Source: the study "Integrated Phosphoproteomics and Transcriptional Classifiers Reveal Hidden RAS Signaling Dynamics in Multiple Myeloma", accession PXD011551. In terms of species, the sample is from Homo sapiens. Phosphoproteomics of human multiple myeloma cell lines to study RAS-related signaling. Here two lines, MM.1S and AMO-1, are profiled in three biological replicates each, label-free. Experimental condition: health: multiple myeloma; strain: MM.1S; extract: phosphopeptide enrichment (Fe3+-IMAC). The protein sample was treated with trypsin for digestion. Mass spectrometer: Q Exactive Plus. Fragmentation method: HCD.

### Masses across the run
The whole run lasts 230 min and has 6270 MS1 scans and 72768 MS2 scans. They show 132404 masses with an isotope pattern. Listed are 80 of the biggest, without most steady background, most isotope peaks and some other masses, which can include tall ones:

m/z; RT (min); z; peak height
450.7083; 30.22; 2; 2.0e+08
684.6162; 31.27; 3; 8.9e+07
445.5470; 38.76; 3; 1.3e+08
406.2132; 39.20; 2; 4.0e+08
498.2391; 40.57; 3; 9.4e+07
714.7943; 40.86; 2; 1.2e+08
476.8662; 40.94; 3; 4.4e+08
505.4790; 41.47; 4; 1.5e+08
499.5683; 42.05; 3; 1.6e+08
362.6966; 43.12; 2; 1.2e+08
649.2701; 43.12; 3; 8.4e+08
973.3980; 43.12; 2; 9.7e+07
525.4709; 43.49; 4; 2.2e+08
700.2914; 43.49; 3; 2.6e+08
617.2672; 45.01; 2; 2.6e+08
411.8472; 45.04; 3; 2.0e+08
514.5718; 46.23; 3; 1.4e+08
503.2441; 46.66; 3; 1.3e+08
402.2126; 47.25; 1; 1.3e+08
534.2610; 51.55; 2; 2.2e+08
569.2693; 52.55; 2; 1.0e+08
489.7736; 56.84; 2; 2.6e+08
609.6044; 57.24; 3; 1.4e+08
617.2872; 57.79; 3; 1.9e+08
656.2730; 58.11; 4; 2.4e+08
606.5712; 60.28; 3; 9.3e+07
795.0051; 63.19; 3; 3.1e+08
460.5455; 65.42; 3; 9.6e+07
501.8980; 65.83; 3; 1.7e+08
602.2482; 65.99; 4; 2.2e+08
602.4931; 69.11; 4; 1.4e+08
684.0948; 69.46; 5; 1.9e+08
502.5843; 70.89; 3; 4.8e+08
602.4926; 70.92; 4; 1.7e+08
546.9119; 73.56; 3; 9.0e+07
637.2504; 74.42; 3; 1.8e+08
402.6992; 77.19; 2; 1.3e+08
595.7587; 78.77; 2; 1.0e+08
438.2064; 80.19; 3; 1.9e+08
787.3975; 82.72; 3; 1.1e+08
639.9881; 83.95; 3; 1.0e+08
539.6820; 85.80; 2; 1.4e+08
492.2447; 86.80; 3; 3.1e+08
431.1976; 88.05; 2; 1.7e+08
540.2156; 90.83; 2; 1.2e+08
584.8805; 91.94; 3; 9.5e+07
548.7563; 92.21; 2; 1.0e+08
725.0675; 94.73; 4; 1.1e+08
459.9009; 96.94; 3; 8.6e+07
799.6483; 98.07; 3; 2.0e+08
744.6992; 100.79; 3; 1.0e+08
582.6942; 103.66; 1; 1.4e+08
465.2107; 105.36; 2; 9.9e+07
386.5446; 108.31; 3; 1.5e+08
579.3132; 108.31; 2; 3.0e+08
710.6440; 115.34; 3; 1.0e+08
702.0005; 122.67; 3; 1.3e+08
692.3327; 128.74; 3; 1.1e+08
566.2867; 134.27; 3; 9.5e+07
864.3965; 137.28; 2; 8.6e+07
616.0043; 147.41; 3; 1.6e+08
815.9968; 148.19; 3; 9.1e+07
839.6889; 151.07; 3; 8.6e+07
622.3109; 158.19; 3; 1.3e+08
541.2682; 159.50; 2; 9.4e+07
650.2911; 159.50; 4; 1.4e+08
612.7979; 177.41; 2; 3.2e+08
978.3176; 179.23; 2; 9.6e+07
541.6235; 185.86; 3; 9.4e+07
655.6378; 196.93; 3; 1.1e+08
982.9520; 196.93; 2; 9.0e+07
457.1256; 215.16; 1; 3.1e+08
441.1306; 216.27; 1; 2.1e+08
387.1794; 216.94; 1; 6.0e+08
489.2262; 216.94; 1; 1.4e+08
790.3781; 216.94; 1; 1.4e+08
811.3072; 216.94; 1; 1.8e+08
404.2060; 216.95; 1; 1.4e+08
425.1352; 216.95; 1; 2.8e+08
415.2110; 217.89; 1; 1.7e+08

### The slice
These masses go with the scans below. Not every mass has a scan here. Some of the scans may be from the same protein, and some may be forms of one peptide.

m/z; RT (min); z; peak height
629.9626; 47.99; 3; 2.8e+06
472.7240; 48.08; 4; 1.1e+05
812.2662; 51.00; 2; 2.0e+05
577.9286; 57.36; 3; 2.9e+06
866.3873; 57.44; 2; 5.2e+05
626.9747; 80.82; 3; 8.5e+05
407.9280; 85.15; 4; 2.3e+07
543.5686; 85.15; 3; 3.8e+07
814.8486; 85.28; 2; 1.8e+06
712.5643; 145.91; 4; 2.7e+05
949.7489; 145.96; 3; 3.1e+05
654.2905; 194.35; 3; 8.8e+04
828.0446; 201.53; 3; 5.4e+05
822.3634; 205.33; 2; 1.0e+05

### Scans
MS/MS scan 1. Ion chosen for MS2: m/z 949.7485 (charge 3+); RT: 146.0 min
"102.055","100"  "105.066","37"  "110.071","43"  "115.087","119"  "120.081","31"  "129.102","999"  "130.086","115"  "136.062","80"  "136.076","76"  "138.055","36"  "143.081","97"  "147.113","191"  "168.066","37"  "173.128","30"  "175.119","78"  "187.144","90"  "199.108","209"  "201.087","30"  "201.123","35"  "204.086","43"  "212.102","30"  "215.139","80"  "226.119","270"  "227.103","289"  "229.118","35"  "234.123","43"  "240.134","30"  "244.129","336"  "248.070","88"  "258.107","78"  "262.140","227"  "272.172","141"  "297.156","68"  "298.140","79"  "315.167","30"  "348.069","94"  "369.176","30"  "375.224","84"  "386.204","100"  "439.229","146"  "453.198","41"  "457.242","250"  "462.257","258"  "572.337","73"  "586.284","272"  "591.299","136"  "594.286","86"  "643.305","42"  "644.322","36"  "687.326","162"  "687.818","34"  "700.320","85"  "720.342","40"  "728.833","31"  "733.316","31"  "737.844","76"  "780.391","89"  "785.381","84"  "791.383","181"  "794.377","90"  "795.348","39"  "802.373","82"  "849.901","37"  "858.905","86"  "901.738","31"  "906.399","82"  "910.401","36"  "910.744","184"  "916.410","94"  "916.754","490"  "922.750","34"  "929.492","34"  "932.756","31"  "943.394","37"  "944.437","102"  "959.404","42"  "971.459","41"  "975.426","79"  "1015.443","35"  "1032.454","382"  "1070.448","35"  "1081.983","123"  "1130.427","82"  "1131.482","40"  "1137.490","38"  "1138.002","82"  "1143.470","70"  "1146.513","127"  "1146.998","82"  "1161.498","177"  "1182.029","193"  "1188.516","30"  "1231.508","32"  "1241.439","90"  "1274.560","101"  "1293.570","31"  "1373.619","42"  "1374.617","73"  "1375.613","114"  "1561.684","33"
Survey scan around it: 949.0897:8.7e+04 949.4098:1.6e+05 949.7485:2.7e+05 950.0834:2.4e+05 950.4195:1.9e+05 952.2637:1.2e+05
Peptide call: AADKAEGGPFKDGETLEGS[Phospho]DAEESLDK selected as M+1
P(correct): 99%
Competing matches: none in contention
Source protein: Chromodomain-helicase-DNA-binding protein 7 (CHD7, Q9P2D1)
Peak assignments: 147.113 is y1 +K, 262.140 is y2 +D, 375.224 is y3 +L, 462.257 is y4 +S, 591.299 is y5 +E, 720.342 is y6 +E, 791.383 is y7 +A, 906.399 is y8 +D, 1130.427 is y10 +GS[Phospho], 143.081 is b2 +AA, 258.107 is b3 +D, 386.204 is b4 +K, 457.242 is b5 +A, 586.284 is b6 +E, 643.305 is b7 +G, 700.320 is b8 +G, 944.437 is b10 +PF, 594.286 is b12^2+ +KD, 1373.619 is b14 +GE, 687.326 is b14^2+, 737.844 is b15^2+ +T, 858.905 is b17^2+ +LE, 129.102 is y1-H2O, 130.086 is y1-NH3, 244.129 is y2-H2O, 975.426 is y9-H3PO4, 1032.454 is y10-H3PO4, 1161.498 is y11-H3PO4, 1375.613 is y13-H3PO4, 1561.684 is y15-H3PO4, 1081.983 is y21-H3PO4^2+, 1146.513 is y22-H3PO4^2+, 1182.029 is y23-H3PO4^2+, 369.176 is b4-NH3, 439.229 is b5-H2O, 728.833 is b15-H2O^2+, 785.381 is b16-H2O^2+, 849.901 is b17-H2O^2+, 115.087 is a2, 916.754 is precursor-H3PO4^3+, 173.128 is int SL-CO, 187.144 is int TL-CO, 201.087 is int AE, 201.123 is int SL, 212.102 is int GGP, 215.139 is int TL, 229.118 is int LD, 315.167 is int ADK, 102.055 is Imm-E, 120.081 is Imm-F, 1374.617 is b14 isotope

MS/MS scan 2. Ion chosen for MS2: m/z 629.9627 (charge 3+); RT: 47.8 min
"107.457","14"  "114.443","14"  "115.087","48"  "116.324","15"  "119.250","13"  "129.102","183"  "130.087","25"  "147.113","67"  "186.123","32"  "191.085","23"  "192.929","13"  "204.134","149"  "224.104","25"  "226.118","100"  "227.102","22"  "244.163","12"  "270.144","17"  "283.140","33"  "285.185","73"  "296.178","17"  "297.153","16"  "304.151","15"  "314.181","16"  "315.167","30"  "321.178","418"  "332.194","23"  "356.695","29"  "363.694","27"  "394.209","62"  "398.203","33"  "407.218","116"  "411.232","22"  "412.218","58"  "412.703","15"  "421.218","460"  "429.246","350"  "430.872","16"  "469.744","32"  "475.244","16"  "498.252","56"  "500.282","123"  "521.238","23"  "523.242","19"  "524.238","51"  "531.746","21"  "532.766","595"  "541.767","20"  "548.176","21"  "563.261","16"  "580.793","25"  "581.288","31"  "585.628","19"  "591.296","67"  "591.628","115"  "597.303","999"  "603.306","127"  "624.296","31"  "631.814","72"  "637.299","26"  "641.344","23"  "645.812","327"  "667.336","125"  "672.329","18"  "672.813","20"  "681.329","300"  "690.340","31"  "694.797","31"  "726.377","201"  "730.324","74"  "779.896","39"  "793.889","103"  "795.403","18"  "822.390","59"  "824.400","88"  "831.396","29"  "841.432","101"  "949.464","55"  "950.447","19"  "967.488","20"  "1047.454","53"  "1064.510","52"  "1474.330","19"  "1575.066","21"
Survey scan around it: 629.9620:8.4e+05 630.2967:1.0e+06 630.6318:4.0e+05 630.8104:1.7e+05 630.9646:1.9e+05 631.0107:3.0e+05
Peptide call: RRVNDAEPGS[Phospho]PEAPQGK
P(correct): 99%
Competing matches: none in contention
Source protein: ATP-dependent RNA helicase DDX51 (DDX51, Q8N8A6)
Peak assignments: 147.113 is y1 +K, 204.134 is y2 +G, 332.194 is y3 +Q, 429.246 is y4 +P, 500.282 is y5 +A, 315.167 is y6^2+ +E, 726.377 is y7 +P, 363.694 is y7^2+, 1047.454 is y10 +PGS[Phospho], 641.344 is b5, 321.178 is b5^2+, 356.695 is b6^2+ +A, 841.432 is b7 +E, 421.218 is b7^2+, 469.744 is b8^2+ +P, 498.252 is b9^2+ +G, 694.797 is b12^2+ +S[Phospho]PE, 730.324 is b13^2+ +A, 129.102 is y1-H2O, 130.087 is y1-NH3, 186.123 is y2-H2O, 314.181 is y3-H2O, 412.218 is y4-NH3, 795.403 is y8-H3PO4, 398.203 is y8-H3PO4^2+, 949.464 is y10-H3PO4, 475.244 is y10-H3PO4^2+, 296.178 is b2-NH3, 824.400 is b7-NH3, 412.703 is b7-NH3^2+, 1064.510 is b10-H3PO4, 532.766 is b10-H3PO4^2+, 581.288 is b11-H3PO4^2+, 645.812 is b12-H3PO4^2+, 681.329 is b13-H3PO4^2+, 793.889 is b15-H3PO4^2+, 822.390 is b16-H3PO4^2+, 597.303 is precursor-H3PO4^3+, 624.296 is precursor-NH3^3+, 226.118 is int PQ, 227.102 is int EP, 283.140 is int PQG, 548.176 is int PGS[Phospho]PE

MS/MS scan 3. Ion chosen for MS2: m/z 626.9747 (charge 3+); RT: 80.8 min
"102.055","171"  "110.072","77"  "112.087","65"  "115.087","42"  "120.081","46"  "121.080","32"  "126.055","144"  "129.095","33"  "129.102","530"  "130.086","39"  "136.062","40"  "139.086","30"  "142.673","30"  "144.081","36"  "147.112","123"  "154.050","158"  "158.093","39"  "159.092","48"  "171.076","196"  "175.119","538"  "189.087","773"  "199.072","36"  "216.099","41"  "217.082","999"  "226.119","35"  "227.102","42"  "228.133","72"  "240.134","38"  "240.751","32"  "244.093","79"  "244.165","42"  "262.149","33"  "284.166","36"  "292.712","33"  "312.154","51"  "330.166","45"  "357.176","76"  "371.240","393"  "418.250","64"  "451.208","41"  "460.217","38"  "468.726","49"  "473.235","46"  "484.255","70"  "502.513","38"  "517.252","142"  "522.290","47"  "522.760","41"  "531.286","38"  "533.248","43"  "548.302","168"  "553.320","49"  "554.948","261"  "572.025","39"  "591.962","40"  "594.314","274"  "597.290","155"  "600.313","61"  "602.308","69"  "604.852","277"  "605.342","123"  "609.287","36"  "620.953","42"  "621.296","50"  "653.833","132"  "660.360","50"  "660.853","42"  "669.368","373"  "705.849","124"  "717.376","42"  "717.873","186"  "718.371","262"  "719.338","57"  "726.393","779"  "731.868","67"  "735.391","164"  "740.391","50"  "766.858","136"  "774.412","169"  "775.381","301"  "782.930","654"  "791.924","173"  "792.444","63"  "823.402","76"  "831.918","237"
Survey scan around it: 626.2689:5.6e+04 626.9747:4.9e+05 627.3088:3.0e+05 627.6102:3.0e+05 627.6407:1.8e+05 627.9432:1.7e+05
Peptide call: SELNEIKENQRS[Phospho]PVR
P(correct): 99%
Competing matches: none in contention
Source protein: Peptidyl-prolyl cis-trans isomerase G (PPIG, Q13427)
Peak assignments: 175.119 is y1 +R, 371.240 is y3 +PV, 468.726 is y7^2+, 533.248 is y8^2+ +E, 597.290 is y9^2+ +K, 653.833 is y10^2+ +I, 775.381 is y12^2+ +NE, 517.252 is y12^3+, 831.918 is y13^2+ +L, 554.948 is y13^3+, 217.082 is b2 +SE, 330.166 is b3 +L, 158.093 is y1-NH3, 460.217 is y7-NH3^2+, 484.255 is y8-H3PO4^2+, 548.302 is y9-H3PO4^2+, 604.852 is y10-H3PO4^2+, 669.368 is y11-H3PO4^2+, 726.393 is y12-H3PO4^2+, 766.858 is y12-NH3^2+, 782.930 is y13-H3PO4^2+, 823.402 is y13-NH3^2+, 199.072 is b2-H2O, 312.154 is b3-H2O, 705.849 is b12-H3PO4^2+, 189.087 is a2, 594.314 is precursor-H3PO4^3+, 621.296 is precursor-NH3^3+, 216.099 is int NE-CO, 228.133 is int LN, 244.093 is int NE, 357.176 is int ELN, 102.055 is Imm-E, 112.087 is Imm-R-NH3

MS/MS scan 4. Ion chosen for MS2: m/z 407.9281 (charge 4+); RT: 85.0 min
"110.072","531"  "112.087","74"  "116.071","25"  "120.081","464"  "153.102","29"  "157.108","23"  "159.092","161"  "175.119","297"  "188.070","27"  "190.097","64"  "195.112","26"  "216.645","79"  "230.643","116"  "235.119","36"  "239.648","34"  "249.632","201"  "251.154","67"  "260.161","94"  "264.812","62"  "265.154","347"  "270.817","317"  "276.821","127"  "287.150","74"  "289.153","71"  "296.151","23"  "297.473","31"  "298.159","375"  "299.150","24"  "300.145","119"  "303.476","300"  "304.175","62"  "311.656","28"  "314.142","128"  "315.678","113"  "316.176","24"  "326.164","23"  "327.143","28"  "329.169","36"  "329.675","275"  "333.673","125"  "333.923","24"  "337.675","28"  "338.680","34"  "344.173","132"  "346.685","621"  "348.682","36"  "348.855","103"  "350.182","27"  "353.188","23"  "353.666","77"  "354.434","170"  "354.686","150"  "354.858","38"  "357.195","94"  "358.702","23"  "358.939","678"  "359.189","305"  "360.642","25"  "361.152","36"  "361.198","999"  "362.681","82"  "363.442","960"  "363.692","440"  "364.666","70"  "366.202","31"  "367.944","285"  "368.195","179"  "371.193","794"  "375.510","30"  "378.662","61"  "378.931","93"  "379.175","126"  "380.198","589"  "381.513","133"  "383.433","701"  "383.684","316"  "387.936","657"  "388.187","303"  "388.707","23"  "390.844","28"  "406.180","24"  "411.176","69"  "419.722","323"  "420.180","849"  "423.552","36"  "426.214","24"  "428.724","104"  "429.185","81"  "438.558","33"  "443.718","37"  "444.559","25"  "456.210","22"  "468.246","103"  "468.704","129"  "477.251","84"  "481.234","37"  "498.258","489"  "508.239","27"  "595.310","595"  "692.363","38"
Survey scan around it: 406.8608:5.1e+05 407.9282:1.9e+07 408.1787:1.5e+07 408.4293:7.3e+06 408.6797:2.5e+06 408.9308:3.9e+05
Peptide call: FRRS[Phospho]ET[Phospho]PPHWR
P(correct): 99%
Competing matches: none in contention
Source protein: Peptidyl-prolyl cis-trans isomerase G (PPIG, Q13427)
Peak assignments: 175.119 is y1 +R, 361.198 is y2 +W, 498.258 is y3 +H, 249.632 is y3^2+, 595.310 is y4 +P, 298.159 is y4^2+, 692.363 is y5 +P, 346.685 is y5^2+, 304.175 is b2 +FR, 230.643 is b3^2+ +R, 314.142 is b4^2+ +S[Phospho], 378.662 is b5^2+ +E, 157.108 is y1-H2O, 344.173 is y2-NH3, 481.234 is y3-NH3, 287.150 is b2-NH3, 265.154 is b4-H3PO4^2+, 329.675 is b5-H3PO4^2+, 420.180 is b6-H3PO4^2+, 468.704 is b7-H3PO4^2+, 383.433 is precursor-H3PO4^4+, 195.112 is int PP, 235.119 is int PH, 110.072 is Imm-H, 112.087 is Imm-R-NH3, 120.081 is Imm-F, 159.092 is Imm-W, 383.684 is precursor-H3PO4^4+ isotope

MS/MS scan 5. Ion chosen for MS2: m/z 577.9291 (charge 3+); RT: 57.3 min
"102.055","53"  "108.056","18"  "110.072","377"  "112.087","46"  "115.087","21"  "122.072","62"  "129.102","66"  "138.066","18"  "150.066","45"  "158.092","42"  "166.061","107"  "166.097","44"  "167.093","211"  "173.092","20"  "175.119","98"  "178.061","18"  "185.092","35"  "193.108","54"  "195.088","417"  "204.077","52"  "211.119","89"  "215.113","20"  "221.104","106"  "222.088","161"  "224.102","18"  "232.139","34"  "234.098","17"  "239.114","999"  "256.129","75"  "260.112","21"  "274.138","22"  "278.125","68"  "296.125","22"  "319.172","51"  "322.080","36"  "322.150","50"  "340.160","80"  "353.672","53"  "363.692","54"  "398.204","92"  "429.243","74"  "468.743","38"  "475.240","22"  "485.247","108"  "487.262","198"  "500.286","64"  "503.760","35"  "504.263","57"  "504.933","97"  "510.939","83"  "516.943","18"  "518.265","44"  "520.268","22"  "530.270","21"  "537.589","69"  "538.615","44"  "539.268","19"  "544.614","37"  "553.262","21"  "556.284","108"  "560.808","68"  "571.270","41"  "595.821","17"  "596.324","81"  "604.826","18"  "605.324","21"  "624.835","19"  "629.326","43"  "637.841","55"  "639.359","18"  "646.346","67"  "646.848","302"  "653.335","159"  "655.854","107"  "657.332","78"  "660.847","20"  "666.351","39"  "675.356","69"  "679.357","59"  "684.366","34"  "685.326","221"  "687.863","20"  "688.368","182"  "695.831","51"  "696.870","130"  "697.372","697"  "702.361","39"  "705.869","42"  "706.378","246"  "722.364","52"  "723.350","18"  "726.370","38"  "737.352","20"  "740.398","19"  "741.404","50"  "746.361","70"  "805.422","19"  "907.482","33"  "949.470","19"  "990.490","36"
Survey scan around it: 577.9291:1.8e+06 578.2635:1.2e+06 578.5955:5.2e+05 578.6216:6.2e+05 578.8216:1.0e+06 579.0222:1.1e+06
Compared with scan 2, this peptide measures about 156.10 Da lighter. Recurring here: that scan's y4, y5, y7 and y7^2+. Shifted by that mass: that scan's b5 to 485.247 (b4 here), b7 to 685.326 (b6 here).
Peptide call: RVNDAEPGS[Phospho]PEAPQGK
P(correct): 90%
Competing matches: none in contention
Source protein: ATP-dependent RNA helicase DDX51 (DDX51, Q8N8A6)
Peak assignments: 429.243 is y4, 500.286 is y5 +A, 629.326 is y6 +E, 726.370 is y7 +P, 363.692 is y7^2+, 485.247 is b4, 556.284 is b5 +A, 685.326 is b6 +E, 129.102 is y1-H2O, 398.204 is y8-H3PO4^2+, 949.470 is y10-H3PO4, 475.240 is y10-H3PO4^2+, 657.332 is a6, 102.055 is Imm-E, 112.087 is Imm-R-NH3

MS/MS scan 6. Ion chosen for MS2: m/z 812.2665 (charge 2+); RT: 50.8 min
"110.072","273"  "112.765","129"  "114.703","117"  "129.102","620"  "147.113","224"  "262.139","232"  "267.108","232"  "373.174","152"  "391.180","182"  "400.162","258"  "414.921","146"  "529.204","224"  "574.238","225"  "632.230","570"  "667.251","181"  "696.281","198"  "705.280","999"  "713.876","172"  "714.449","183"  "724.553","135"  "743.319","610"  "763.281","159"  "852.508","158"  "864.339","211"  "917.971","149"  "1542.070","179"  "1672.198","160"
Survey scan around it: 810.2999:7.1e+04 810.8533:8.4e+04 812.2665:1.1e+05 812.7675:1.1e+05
Peptide call: FDHESS[Phospho]PGT[Phospho]DEDK
P(correct): 65%
Competing matches: FDHES[Phospho]SPGT[Phospho]DEDK (20%); FDHES[Phospho]S[Phospho]PGTDEDK (15%)
Source protein: Peptidyl-prolyl cis-trans isomerase G (PPIG, Q13427)
Peak assignments, taking the likeliest candidate: 147.113 is y1 +K, 262.139 is y2 +D, 391.180 is y3 +E, 400.162 is b3 +FDH, 529.204 is b4 +E, 129.102 is y1-H2O, 373.174 is y3-H2O, 743.319 is y7-H3PO4, 632.230 is y11-H3PO4^2+, 763.281 is precursor-H3PO4^2+, 267.108 is int HE, 110.072 is Imm-H

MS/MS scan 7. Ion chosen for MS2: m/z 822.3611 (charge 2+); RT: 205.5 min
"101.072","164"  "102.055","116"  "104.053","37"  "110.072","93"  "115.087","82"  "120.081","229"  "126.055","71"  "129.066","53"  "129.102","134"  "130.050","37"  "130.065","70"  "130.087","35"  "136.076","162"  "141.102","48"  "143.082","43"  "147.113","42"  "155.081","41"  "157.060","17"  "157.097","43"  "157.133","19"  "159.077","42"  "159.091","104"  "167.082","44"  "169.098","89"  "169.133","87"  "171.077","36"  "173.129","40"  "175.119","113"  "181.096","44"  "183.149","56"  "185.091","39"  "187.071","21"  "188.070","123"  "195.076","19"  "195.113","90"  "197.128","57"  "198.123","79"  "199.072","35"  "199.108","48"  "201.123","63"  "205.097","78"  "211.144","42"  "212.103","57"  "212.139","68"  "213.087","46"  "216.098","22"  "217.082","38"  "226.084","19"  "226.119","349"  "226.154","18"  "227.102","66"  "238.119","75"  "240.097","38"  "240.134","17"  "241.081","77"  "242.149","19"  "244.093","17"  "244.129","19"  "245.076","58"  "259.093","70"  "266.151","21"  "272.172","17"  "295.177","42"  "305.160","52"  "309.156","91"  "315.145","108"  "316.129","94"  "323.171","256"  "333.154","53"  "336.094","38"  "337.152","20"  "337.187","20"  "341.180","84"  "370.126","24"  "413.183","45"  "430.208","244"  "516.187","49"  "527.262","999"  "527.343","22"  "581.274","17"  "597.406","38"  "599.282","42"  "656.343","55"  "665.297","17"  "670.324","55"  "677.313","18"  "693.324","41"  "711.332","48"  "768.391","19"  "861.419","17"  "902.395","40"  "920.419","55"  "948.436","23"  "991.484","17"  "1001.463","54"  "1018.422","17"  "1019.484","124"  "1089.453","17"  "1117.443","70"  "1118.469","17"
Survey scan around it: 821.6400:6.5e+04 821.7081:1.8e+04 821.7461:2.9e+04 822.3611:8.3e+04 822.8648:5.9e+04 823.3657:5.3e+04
Peptide call: APGTPTYS[Phospho]YVPPQW
P(correct): 45%
Competing matches: APGT[Phospho]PTYSYVPPQW (35%); APGTPT[Phospho]YSYVPPQW (15%)
Source protein: Myelin-associated neurite-outgrowth inhibitor (FAM168B, A1KXE4)
Peak assignments, taking the likeliest candidate: 205.097 is y1 +W, 333.154 is y2 +Q, 430.208 is y3 +P, 527.262 is y4 +P, 169.098 is b2 +AP, 226.119 is b3 +G, 315.145 is y2-H2O, 316.129 is y2-NH3, 413.183 is y3-NH3, 309.156 is b4-H2O, 670.324 is b7-H2O, 920.419 is b9-H3PO4, 1019.484 is b10-H3PO4, 141.102 is a2, 198.123 is a3, 323.171 is int PPQ, 101.072 is Imm-Q, 136.076 is Imm-Y, 159.091 is Imm-W

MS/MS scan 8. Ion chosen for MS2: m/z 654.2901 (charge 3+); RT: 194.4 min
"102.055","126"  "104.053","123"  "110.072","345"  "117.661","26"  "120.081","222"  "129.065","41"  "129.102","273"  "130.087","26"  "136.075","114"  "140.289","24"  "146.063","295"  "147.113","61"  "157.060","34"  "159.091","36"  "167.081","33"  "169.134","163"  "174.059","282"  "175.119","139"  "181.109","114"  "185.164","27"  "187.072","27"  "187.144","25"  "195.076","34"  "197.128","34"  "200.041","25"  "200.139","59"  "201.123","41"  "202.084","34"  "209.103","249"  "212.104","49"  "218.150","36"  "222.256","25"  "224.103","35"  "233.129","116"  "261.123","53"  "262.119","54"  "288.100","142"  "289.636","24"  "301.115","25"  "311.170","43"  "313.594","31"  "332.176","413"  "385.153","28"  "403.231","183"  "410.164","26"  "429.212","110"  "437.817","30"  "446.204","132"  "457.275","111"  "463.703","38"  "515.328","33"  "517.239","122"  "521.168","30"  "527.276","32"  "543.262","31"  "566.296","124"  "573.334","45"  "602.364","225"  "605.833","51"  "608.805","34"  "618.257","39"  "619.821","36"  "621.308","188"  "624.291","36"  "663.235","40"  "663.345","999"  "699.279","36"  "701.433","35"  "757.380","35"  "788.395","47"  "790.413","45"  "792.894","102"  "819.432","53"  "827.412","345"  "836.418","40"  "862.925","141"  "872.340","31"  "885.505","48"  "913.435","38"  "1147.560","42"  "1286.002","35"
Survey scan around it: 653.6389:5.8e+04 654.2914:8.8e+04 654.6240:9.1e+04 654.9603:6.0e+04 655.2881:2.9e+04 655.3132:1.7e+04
Peptide call: [Acetyl]-MNPVYS[Phospho]PGSSGVPYANAK
P(correct): 85%
Competing matches: [Acetyl]-MNPVYSPGSS[Phospho]GVPYANAK (5%); [Acetyl]-MNPVYSPGS[Phospho]SGVPYANAK (5%)
Source protein: Myelin-associated neurite-outgrowth inhibitor (FAM168B, A1KXE4)
Peak assignments, taking the likeliest candidate: 147.113 is y1 +K, 218.150 is y2 +A, 403.231 is y4 +AN, 566.296 is y5 +Y, 663.345 is y6 +P, 332.176 is y6^2+, 819.432 is y8 +GV, 1147.560 is y12, 174.059 is b1 +[Acetyl]-M, 288.100 is b2 +N, 385.153 is b3 +P, 129.102 is y1-H2O, 130.087 is y1-NH3, 200.139 is y2-H2O, 201.123 is y2-NH3, 608.805 is y13-H3PO4^2+, 788.395 is y16-H3PO4^2+, 146.063 is a1, 311.170 is int NPV, 446.204 is int PYAN, 517.239 is int PYANA, 104.053 is Imm-M, 136.075 is Imm-Y

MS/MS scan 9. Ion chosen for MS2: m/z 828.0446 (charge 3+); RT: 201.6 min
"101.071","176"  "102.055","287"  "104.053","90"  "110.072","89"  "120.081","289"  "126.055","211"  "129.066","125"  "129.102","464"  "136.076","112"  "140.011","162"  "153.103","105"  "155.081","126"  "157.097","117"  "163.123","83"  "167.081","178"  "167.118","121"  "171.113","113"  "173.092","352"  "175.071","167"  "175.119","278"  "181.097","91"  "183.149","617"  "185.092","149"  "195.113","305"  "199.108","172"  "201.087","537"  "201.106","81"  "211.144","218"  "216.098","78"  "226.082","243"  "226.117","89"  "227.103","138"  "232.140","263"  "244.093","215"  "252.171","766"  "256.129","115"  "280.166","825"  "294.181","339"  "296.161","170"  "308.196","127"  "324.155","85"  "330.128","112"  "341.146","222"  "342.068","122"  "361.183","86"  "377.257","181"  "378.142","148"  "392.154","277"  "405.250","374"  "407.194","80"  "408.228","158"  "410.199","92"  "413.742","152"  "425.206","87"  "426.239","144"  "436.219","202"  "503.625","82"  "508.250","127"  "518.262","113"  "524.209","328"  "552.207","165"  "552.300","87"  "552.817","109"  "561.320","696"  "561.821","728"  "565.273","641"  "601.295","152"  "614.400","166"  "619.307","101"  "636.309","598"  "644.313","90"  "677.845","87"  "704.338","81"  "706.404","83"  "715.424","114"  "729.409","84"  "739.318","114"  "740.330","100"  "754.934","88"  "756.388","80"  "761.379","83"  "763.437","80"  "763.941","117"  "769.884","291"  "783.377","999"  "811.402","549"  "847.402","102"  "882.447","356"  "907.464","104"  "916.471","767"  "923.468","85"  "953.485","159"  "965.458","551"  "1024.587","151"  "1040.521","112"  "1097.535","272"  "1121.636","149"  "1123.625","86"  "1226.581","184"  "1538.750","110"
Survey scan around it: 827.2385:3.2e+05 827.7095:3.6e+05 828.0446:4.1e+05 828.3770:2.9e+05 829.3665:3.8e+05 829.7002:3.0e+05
Peptide call: SSS[Phospho]PIPLT[Phospho]PSKEGSAVFAGFEGR selected as M+1
P(correct): 95%
Competing matches: none in contention
Source protein: MSL complex subunit 3 (MSL3, Q8N5Y2)
Peak assignments: 175.119 is y1 +R, 232.140 is y2 +G, 361.183 is y3 +E, 181.097 is y3^2+, 508.250 is y4 +F, 565.273 is y5 +G, 636.309 is y6 +A, 783.377 is y7 +F, 882.447 is y8 +V, 953.485 is y9 +A, 1040.521 is y10 +S, 1097.535 is y11 +G, 1226.581 is y12 +E, 677.845 is y13^2+ +K, 1538.750 is y15 +PS, 769.884 is y15^2+, 965.458 is y18^2+ +PLT[Phospho], 175.071 is b2 +SS, 342.068 is b3 +S[Phospho], 552.207 is b5 +PI, 811.402 is y16-H3PO4^2+, 916.471 is y18-H3PO4^2+, 244.093 is b3-H3PO4, 341.146 is b4-H3PO4, 524.209 is a5, 216.098 is int GSA, 308.196 is int PIP, 378.142 is int S[Phospho]PI, 704.338 is int PLT[Phospho]PSK, 102.055 is Imm-E, 120.081 is Imm-F

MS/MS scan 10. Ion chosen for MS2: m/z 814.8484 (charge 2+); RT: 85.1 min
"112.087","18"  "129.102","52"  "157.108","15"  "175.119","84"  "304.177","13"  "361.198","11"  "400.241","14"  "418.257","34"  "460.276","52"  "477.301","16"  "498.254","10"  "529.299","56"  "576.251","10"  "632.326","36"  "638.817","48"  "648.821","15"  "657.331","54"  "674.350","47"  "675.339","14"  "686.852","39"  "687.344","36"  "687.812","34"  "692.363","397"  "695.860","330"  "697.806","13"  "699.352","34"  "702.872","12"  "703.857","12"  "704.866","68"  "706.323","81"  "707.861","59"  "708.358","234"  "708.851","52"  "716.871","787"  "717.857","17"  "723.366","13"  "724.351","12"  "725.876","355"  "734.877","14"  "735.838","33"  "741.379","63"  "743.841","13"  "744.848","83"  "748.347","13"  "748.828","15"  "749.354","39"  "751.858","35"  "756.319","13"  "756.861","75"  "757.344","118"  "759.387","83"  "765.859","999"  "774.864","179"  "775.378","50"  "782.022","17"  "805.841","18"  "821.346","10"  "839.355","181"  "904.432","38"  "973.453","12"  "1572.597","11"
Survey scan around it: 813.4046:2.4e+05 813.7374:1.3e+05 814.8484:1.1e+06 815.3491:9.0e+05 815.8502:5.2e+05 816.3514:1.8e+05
Same neutral mass as scan 4, in a different charge state and at about the same time. Shared peaks include that scan's b2, y1, y2, y3 and y5.
Peptide call: FRRS[Phospho]ET[Phospho]PPHWR
P(correct): 99%
Competing matches: none in contention
Source protein: Peptidyl-prolyl cis-trans isomerase G (PPIG, Q13427)
Peak assignments: 175.119 is y1 +R, 361.198 is y2 +W, 498.254 is y3 +H, 692.363 is y5 +PP, 304.177 is b2 +FR, 460.276 is b3 +R, 756.319 is b5 +S[Phospho]E, 157.108 is y1-H2O, 675.339 is y5-NH3, 529.299 is b4-H3PO4, 839.355 is b6-H3PO4, 765.859 is precursor-H3PO4^2+, 805.841 is precursor-H2O^2+, 112.087 is Imm-R-NH3

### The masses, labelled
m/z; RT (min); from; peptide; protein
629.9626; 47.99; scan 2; RRVNDAEPGS[Phospho]PEAPQGK; DDX51
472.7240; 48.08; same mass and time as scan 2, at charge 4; RRVNDAEPGS[Phospho]PEAPQGK; DDX51
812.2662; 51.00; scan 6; FDHESS[Phospho]PGT[Phospho]DEDK (site uncertain); PPIG
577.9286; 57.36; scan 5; RVNDAEPGS[Phospho]PEAPQGK; DDX51
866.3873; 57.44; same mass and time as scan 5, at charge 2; RVNDAEPGS[Phospho]PEAPQGK; DDX51
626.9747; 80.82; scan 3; SELNEIKENQRS[Phospho]PVR; PPIG
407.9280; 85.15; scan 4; FRRS[Phospho]ET[Phospho]PPHWR; PPIG
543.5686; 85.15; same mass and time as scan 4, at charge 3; FRRS[Phospho]ET[Phospho]PPHWR; PPIG
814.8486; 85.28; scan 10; FRRS[Phospho]ET[Phospho]PPHWR; PPIG
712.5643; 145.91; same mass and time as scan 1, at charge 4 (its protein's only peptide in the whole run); AADKAEGGPFKDGETLEGS[Phospho]DAEESLDK selected as M+1; CHD7 (rests on one peptide)
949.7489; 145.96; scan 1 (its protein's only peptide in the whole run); AADKAEGGPFKDGETLEGS[Phospho]DAEESLDK selected as M+1; CHD7 (rests on one peptide)
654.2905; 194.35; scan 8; [Acetyl]-MNPVYS[Phospho]PGSSGVPYANAK (site uncertain); FAM168B
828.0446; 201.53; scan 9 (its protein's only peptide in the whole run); SSS[Phospho]PIPLT[Phospho]PSKEGSAVFAGFEGR selected as M+1; MSL3 (rests on one peptide)
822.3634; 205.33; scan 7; APGTPTYS[Phospho]YVPPQW (site uncertain); FAM168B

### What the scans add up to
- Scans 2 and 5: 2 peptides of ATP-dependent RNA helicase DDX51 (DDX51, Q8N8A6). These scans cover residues 74-90 of its 666 residues.
- Scans 3, 4, 6 and 10: 3 peptides of Peptidyl-prolyl cis-trans isomerase G (PPIG, Q13427). These scans cover residues 353-363, 386-400 and 740-752 of its 754 residues.
- Scans 7 and 8: 2 peptides of Myelin-associated neurite-outgrowth inhibitor (FAM168B, A1KXE4). These scans cover residues 1-18 and 182-195 of its 195 residues.